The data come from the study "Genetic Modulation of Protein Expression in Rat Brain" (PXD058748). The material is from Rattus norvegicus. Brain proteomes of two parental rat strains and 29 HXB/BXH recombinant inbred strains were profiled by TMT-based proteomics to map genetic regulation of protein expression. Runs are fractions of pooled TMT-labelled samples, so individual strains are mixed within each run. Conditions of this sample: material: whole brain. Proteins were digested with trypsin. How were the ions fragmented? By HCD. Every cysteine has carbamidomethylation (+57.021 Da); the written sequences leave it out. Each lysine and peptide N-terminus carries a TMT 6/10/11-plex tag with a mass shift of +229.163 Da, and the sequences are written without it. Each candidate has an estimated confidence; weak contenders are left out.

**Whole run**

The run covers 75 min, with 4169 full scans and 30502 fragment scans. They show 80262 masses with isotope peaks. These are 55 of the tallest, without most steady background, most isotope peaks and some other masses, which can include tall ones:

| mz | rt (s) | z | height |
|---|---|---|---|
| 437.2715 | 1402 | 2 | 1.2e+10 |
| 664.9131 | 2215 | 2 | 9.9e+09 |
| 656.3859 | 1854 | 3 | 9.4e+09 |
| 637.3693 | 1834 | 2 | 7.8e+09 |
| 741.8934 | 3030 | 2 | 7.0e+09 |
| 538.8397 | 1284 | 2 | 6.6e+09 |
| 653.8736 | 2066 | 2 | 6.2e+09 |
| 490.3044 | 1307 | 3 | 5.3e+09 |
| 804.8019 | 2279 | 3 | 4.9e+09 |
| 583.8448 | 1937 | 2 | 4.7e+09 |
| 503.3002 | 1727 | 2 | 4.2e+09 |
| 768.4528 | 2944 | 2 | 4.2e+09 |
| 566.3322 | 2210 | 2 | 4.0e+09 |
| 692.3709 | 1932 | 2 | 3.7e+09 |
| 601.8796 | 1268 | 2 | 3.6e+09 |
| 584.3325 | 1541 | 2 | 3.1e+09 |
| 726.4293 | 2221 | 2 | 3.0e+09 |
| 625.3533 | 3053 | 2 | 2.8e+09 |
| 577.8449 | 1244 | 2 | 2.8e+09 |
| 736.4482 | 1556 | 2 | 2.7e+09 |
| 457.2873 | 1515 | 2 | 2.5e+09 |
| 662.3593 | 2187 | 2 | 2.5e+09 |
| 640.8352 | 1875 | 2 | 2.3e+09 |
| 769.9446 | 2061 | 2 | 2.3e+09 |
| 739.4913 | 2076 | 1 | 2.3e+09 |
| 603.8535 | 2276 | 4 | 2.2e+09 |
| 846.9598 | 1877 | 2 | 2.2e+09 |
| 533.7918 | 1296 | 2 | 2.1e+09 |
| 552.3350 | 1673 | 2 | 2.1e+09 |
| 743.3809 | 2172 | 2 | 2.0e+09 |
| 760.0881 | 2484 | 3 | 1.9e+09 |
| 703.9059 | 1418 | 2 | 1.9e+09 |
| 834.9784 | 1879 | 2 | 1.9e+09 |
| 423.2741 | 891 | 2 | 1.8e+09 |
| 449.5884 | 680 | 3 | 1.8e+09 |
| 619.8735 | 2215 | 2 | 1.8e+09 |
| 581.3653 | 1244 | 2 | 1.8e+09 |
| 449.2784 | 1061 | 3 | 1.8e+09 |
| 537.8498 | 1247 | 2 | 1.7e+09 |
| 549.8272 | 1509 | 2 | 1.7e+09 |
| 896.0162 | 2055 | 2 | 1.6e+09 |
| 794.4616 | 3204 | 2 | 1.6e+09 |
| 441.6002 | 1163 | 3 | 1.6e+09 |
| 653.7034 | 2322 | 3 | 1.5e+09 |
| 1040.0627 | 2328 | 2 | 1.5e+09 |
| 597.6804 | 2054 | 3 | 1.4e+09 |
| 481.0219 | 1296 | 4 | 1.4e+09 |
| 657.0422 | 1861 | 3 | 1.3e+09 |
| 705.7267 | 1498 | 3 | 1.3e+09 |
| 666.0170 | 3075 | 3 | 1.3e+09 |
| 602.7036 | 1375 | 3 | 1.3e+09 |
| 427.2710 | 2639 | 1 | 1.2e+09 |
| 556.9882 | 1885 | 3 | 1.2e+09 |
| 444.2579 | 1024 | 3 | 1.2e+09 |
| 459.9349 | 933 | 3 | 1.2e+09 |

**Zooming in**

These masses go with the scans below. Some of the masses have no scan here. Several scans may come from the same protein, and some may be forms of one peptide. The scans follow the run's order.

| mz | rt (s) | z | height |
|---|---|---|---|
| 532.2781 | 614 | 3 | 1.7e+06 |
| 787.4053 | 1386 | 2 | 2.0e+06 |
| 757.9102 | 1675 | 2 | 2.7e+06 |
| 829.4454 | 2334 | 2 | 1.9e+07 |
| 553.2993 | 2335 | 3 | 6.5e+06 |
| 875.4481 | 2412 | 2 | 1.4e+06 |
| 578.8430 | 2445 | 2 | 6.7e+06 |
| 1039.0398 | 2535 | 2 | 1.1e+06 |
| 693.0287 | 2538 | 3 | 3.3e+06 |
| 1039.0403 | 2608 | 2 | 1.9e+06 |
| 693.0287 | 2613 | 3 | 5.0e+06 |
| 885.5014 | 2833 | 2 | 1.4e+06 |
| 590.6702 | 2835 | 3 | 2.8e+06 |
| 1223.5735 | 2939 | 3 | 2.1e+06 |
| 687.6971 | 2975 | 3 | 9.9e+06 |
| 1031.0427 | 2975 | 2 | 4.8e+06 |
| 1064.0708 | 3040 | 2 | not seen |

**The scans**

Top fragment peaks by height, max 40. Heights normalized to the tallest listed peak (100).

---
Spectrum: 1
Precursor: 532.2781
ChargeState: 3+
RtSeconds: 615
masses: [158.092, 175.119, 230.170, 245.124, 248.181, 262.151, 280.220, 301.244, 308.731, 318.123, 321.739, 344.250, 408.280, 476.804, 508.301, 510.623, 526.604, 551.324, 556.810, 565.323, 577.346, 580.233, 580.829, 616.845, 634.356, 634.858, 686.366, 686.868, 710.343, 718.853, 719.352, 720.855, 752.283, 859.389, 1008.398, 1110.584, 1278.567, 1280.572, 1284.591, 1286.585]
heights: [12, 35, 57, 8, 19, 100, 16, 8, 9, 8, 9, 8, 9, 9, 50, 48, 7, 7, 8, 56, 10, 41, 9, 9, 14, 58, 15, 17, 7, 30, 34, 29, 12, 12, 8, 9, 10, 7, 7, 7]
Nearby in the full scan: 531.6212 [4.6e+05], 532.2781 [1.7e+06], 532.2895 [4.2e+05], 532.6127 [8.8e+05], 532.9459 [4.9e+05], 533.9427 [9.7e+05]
Interpretation: KQQGDNMCR - 0.99
Protein: LDL receptor related protein 1B (Lrp1b, F1M443)
Matched peaks:
175.119	y1+ +R
580.233	y4+ +NMC
752.283	y6+ +GD
1008.398	y8+ +QQ
508.301	b5++
565.323	b6++ +N
158.092	y1-NH3+
318.123	y2-NH3+
556.810	b6-NH3++
526.604	p-NH3+++
230.170	tag ion

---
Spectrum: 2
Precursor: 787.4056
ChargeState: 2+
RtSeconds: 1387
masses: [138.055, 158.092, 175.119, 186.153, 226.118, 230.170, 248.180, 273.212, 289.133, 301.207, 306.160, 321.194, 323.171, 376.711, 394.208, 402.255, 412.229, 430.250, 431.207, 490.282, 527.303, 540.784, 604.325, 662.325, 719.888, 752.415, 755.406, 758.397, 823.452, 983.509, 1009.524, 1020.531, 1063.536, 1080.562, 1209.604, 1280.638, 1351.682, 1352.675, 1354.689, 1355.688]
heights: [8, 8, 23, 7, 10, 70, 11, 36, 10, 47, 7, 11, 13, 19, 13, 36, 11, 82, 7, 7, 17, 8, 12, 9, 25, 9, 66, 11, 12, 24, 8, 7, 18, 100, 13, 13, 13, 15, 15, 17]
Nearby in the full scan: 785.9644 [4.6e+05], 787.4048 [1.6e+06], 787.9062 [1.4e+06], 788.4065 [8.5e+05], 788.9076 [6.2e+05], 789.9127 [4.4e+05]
Interpretation: AEPPQAM(+15.99)NALMR - 0.99
Protein: Interleukin enhancer-binding factor 3 (Ilf3, Q9JIL3)
Matched peaks:
175.119	y1+ +R
306.160	y2+ +M
490.282	y4+ +AL
604.325	y5+ +N
301.207	b1+ +A
430.250	b2+ +E
527.303	b3+ +P
752.415	b5+ +PQ
823.452	b6+ +A
158.092	y1-NH3+
289.133	y2-NH3+
758.397	y7-CH4SO+
983.509	y9-CH4SO+
1080.562	y10-CH4SO+
1209.604	y11-CH4SO+
1020.531	b8-CH4SO+
273.212	a1+
402.255	a2+
755.406	p-CH4SO++
323.171	int. PPQ
394.208	int. PPQA
230.170	tag ion

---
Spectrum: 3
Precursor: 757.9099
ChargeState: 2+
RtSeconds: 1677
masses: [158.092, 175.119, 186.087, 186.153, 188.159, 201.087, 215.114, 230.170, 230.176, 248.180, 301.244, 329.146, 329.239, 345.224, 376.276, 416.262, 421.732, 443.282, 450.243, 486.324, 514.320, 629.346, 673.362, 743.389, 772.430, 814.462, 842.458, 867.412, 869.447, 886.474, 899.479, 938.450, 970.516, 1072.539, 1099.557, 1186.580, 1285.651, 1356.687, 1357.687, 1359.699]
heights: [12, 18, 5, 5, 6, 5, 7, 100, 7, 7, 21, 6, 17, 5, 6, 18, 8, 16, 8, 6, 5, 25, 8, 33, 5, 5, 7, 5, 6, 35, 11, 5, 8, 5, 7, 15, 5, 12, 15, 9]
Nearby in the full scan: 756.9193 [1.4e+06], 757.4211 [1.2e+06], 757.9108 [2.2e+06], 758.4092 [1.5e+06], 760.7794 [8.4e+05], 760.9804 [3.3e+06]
Interpretation: VNADNVGAEALGR - 0.99
Protein: Hemoglobin subunit beta-2 (P11517) (or a close relative)
Matched peaks:
175.119	y1+ +R
345.224	y3+ +LG
416.262	y4+ +A
673.362	y7+ +GAE
772.430	y8+ +V
886.474	y9+ +N
1072.539	y11+ +AD
1186.580	y12+ +N
329.239	b1+ +V
443.282	b2+ +N
514.320	b3+ +A
629.346	b4+ +D
743.389	b5+ +N
842.458	b6+ +V
899.479	b7+ +G
970.516	b8+ +A
1099.557	b9+ +E
158.092	y1-NH3+
215.114	y2-NH3+
869.447	y9-NH3+
301.244	a1+
486.324	a3+
814.462	a6+
186.087	int. NA
201.087	int. AE
329.146	int. DNV
230.170	tag ion

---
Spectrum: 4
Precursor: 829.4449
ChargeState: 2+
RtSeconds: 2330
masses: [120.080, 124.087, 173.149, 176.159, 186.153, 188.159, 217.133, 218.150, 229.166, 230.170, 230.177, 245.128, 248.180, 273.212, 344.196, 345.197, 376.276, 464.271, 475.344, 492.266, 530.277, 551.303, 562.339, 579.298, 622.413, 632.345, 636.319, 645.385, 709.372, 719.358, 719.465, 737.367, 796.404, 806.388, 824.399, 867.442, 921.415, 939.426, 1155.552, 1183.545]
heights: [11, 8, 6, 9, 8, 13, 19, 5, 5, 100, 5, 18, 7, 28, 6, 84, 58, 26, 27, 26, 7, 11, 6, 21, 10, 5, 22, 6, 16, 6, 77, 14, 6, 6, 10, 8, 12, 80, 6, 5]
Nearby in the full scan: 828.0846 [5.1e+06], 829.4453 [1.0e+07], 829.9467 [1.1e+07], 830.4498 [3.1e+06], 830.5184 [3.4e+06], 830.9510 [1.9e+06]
Interpretation: DFSGTSDPFVK - 0.99
Protein: Isoform 3 of Synaptotagmin-7 (Syt7, Q62747-3) (or a close relative)
Matched peaks:
376.276	y1+ +K
475.344	y2+ +V
622.413	y3+ +F
719.465	y4+ +P
345.197	b1+ +D
492.266	b2+ +F
579.298	b3+ +S
636.319	b4+ +G
737.367	b5+ +T
824.399	b6+ +S
939.426	b7+ +D
1183.545	b9+ +PF
719.358	b5-H2O+
806.388	b6-H2O+
921.415	b7-H2O+
464.271	a2+
551.303	a3+
709.372	a5+
796.404	a6+
1155.552	a9+
217.133	int. PF-CO
245.128	int. PF
344.196	int. PFV
120.080	immonium F
230.170	tag ion

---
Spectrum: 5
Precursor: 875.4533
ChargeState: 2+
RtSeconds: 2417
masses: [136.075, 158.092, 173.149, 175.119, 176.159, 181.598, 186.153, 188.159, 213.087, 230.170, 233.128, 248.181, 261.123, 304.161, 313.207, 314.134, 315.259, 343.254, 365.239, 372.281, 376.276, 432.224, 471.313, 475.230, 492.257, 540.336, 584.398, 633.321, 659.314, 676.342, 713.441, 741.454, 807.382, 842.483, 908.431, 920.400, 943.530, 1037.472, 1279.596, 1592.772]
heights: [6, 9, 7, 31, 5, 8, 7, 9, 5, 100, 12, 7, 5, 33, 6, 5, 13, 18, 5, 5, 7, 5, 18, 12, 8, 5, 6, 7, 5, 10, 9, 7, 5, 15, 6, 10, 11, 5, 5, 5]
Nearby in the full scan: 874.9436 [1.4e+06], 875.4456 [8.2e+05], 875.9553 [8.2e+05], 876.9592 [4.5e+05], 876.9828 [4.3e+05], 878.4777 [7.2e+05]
Interpretation: LQLEETMPSPYGR - 0.99
Protein: DNA topoisomerase 2 (Top2b, A0A8I5Y7L4)
Matched peaks:
175.119	y1+ +R
492.257	y4+ +PYG
676.342	y6+ +PS
807.382	y7+ +M
908.431	y8+ +T
1037.472	y9+ +E
1279.596	y11+ +LE
343.254	b1+ +L
471.313	b2+ +Q
584.398	b3+ +L
713.441	b4+ +E
842.483	b5+ +E
943.530	b6+ +T
158.092	y1-NH3+
475.230	y4-NH3+
659.314	y6-NH3+
315.259	a1+
233.128	int. PY-CO
261.123	int. PY
136.075	immonium Y
230.170	tag ion

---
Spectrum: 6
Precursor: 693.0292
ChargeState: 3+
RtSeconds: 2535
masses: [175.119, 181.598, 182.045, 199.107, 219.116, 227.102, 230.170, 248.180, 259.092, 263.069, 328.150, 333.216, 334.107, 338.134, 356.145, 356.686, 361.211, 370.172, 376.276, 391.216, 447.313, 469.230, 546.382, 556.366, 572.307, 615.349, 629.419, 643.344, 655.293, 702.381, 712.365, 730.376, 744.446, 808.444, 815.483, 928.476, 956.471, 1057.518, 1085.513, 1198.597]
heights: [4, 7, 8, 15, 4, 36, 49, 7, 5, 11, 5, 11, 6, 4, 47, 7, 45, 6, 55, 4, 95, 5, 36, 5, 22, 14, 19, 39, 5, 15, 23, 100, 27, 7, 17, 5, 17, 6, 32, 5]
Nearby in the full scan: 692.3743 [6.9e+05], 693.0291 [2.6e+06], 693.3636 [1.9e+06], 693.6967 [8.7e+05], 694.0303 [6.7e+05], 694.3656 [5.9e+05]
Interpretation: MPNASPEELADM(+15.99)VAK - 0.99
Protein: Vitamin D-binding protein (Gc, P04276)
Matched peaks:
376.276	y1+ +K
447.313	y2+ +A
546.382	y3+ +V
808.444	y5+ +DM(+15.99)
361.211	b1+ +M
572.307	b3+ +PN
643.344	b4+ +A
730.376	b5+ +S
956.471	b7+ +PE
1085.513	b8+ +E
1198.597	b9+ +L
629.419	y4-CH4SO+
744.446	y5-CH4SO+
815.483	y6-CH4SO+
712.365	b5-H2O+
333.216	a1+
615.349	a4+
702.381	a5+
928.476	a7+
1057.518	a8+
199.107	int. PE-CO
227.102	int. PE
259.092	int. EE
263.069	int. DM(+15.99)
334.107	int. ADM(+15.99)
338.134	int. PEE-H2O
356.145	int. PEE
370.172	int. PNAS
469.230	int. PEEL
655.293	int. PEELAD
230.170	tag ion

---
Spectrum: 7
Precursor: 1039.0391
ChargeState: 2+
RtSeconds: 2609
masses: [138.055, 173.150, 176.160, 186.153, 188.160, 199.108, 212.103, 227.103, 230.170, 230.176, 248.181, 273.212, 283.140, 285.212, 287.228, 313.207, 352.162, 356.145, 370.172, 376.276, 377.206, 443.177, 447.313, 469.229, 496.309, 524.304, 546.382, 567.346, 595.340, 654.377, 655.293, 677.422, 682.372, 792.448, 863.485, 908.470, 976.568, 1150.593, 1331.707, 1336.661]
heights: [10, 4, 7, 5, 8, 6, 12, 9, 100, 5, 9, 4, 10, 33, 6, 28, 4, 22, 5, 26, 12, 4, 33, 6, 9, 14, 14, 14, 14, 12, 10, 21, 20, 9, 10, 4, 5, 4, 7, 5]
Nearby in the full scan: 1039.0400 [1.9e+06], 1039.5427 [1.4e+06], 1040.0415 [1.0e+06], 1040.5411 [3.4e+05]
Same neutral mass as scan 6, in a different charge state. A modification may sit on another residue here, which would move the fragments between the two sites. The peaks in common include that scan's y1+, y2+ and y3+.
Interpretation: M(+15.99)PNASPEELADMVAK - 0.99
Protein: Vitamin D-binding protein (Gc, P04276)
Matched peaks:
376.276	y1+ +K
447.313	y2+ +A
546.382	y3+ +V
677.422	y4+ +M
792.448	y5+ +D
863.485	y6+ +A
976.568	y7+ +L
1331.707	y10+ +PEE
377.206	b1+ +M(+15.99)
524.304	b3-CH4SO+
595.340	b4-CH4SO+
682.372	b5-CH4SO+
908.470	b7-CH4SO+
1150.593	b9-CH4SO+
1336.661	b11-CH4SO+
283.140	int. PNA
356.145	int. PEE
370.172	int. PNAS
443.177	int. SPEE
469.229	int. PEEL
655.293	int. PEELAD
230.170	tag ion

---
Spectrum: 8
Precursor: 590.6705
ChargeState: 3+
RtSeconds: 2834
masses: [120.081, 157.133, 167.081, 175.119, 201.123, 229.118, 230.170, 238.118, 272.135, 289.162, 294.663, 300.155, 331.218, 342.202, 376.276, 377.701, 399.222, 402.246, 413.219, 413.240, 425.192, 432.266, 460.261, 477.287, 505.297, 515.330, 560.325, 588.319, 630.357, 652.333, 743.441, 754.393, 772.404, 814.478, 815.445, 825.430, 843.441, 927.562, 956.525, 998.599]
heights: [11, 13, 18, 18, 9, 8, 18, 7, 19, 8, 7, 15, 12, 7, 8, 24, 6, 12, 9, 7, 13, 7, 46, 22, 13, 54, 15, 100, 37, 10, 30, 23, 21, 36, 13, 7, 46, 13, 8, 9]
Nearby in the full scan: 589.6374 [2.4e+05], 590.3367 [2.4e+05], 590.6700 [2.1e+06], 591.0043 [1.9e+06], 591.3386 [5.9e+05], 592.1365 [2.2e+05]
Interpretation: TEQPSALALDLINR - 0.99
Protein: LDL receptor related protein 1B (Lrp1b, F1M443)
Matched peaks:
175.119	y1+ +R
289.162	y2+ +N
402.246	y3+ +I
515.330	y4+ +L
630.357	y5+ +D
743.441	y6+ +L
814.478	y7+ +A
927.562	y8+ +L
998.599	y9+ +A
331.218	b1+ +T
460.261	b2+ +E
588.319	b3+ +Q
772.404	b5+ +PS
843.441	b6+ +A
956.525	b7+ +L
272.135	y2-NH3+
754.393	b5-H2O+
825.430	b6-H2O+
432.266	a2+
560.325	a3+
815.445	a6+
201.123	int. LD-CO
229.118	int. LD
300.155	int. ALD
342.202	int. LDL
413.240	int. LALD
230.170	tag ion

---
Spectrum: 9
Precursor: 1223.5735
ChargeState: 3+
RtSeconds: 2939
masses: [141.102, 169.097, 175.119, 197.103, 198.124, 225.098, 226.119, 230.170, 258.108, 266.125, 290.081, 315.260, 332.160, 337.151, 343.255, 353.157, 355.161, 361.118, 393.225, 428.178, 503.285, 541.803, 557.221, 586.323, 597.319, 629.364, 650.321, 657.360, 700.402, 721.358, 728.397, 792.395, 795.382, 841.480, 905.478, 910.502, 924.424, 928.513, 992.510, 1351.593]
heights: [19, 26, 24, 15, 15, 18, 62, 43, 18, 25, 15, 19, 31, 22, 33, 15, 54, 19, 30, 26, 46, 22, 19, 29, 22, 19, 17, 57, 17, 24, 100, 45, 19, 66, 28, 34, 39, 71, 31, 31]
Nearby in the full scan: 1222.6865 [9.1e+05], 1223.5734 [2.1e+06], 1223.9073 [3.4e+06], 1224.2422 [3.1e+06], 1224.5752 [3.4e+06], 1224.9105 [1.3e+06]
Interpretation: LCM(+15.99)AALSHQPQEFPAYVEPTNDEICEAFR - 0.90
Protein: Vitamin D-binding protein (Gc, P04276)
Matched peaks:
175.119	y1+ +R
393.225	y3+ +AF
795.382	y6+ +ICE
924.424	y7+ +E
1351.593	y11+
343.255	b1+ +L
503.285	b2+ +C
650.321	b3+ +M(+15.99)
721.358	b4+ +A
792.395	b5+ +A
905.478	b6+ +L
992.510	b7+ +S
586.323	b3-CH4SO+
657.360	b4-CH4SO+
728.397	b5-CH4SO+
841.480	b6-CH4SO+
928.513	b7-CH4SO+
315.260	a1+
332.160	int. PAY
337.151	int. PQE-H2O
353.157	int. SHQ
355.161	int. PQE
361.118	int. CEA
428.178	int. PTND
557.221	int. PTNDE
230.170	tag ion

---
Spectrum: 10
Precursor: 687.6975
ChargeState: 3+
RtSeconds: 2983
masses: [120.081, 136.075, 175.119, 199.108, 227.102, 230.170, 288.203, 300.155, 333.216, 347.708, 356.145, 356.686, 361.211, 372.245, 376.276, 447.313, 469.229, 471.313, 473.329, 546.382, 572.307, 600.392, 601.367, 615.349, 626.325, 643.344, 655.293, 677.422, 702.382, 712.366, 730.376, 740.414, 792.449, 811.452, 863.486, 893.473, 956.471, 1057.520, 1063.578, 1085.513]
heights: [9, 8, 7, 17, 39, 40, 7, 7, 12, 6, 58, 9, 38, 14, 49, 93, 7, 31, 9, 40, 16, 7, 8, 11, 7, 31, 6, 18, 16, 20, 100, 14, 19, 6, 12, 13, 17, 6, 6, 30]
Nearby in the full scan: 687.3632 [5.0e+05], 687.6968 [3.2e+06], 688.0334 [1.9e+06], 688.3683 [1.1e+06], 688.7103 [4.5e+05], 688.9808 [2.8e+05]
Relative to scan 7, the neutral mass is about 15.99 Da lighter. The peaks in common include that scan's y1+, y2+, y3+, y4+, y5+ and y6+. Moved by the same mass: scan 7's b1+ to 361.211.
Interpretation: MPNASPEELADMVAK - 0.99
Protein: Vitamin D-binding protein (Gc, P04276)
Matched peaks:
376.276	y1+ +K
447.313	y2+ +A
546.382	y3+ +V
677.422	y4+ +M
792.449	y5+ +D
863.486	y6+ +A
361.211	b1+ +M
572.307	b3+ +PN
643.344	b4+ +A
730.376	b5+ +S
956.471	b7+ +PE
1085.513	b8+ +E
712.366	b5-H2O+
333.216	a1+
615.349	a4+
702.382	a5+
1057.520	a8+
199.108	int. PE-CO
227.102	int. PE
300.155	int. LAD
356.145	int. PEE
469.229	int. PEEL
655.293	int. PEELAD
230.170	tag ion

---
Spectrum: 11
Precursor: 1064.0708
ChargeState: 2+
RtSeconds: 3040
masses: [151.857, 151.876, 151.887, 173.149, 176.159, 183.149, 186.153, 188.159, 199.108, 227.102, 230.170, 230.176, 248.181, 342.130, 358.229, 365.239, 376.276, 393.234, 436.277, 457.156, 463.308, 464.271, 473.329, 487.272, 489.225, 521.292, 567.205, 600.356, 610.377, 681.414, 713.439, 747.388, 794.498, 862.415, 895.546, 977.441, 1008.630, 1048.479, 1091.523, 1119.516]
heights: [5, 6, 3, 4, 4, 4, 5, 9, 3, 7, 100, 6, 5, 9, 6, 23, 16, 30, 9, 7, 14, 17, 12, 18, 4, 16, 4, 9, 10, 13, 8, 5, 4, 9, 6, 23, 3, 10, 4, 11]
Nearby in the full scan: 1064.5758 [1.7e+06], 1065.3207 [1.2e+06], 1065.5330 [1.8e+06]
Interpretation: YAGPEDDAAITLAFSK - 0.99
Protein: DNA topoisomerase 2 (Top2b, A0A8I5Y7L4)
Matched peaks:
376.276	y1+ +K
463.308	y2+ +S
610.377	y3+ +F
681.414	y4+ +A
794.498	y5+ +L
895.546	y6+ +T
1008.630	y7+ +I
393.234	b1+ +Y
464.271	b2+ +A
521.292	b3+ +G
747.388	b5+ +PE
862.415	b6+ +D
977.441	b7+ +D
1048.479	b8+ +A
1119.516	b9+ +A
365.239	a1+
436.277	a2+
1091.523	a9+
199.108	int. PE-CO
227.102	int. PE
342.130	int. PED
457.156	int. PEDD
230.170	tag ion

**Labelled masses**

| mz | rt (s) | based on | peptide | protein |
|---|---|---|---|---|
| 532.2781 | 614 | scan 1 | KQQGDNMCR | Lrp1b |
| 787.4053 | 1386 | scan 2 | AEPPQAM(+15.99)NALMR | Ilf3 |
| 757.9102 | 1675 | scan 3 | VNADNVGAEALGR | Hemoglobin subunit beta-2 (P11517) (or a close relative) |
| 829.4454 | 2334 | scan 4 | DFSGTSDPFVK | Syt7 (or a close relative) |
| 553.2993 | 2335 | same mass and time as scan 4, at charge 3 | DFSGTSDPFVK | Syt7 (or a close relative) |
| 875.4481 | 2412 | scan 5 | LQLEETMPSPYGR | Top2b |
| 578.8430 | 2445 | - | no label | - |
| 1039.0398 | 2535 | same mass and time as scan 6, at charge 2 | MPNASPEELADM(+15.99)VAK | Gc |
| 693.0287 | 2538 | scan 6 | MPNASPEELADM(+15.99)VAK | Gc |
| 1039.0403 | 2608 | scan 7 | M(+15.99)PNASPEELADMVAK | Gc |
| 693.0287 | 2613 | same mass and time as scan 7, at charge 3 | M(+15.99)PNASPEELADMVAK | Gc |
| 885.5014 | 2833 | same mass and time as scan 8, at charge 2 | TEQPSALALDLINR | Lrp1b |
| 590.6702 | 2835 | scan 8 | TEQPSALALDLINR | Lrp1b |
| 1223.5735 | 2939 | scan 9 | LCM(+15.99)AALSHQPQEFPAYVEPTNDEICEAFR | Gc |
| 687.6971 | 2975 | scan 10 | MPNASPEELADMVAK | Gc |
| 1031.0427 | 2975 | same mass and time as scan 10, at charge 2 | MPNASPEELADMVAK | Gc |
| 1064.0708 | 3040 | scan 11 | YAGPEDDAAITLAFSK | Top2b |

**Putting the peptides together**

- Scans 1 and 8: 2 peptides of LDL receptor related protein 1B (Lrp1b, F1M443). These scans cover residues 46-59 and 468-476 of its 4243 residues.
- Scans 5 and 11: 2 peptides of DNA topoisomerase 2 (Top2b, A0A8I5Y7L4). These scans cover residues 649-664 and 1216-1228 of its 1614 residues.
- Scans 6, 7, 9 and 10: 2 peptides of Vitamin D-binding protein (Gc, P04276). These scans cover residues 121-149 and 430-444 of its 476 residues.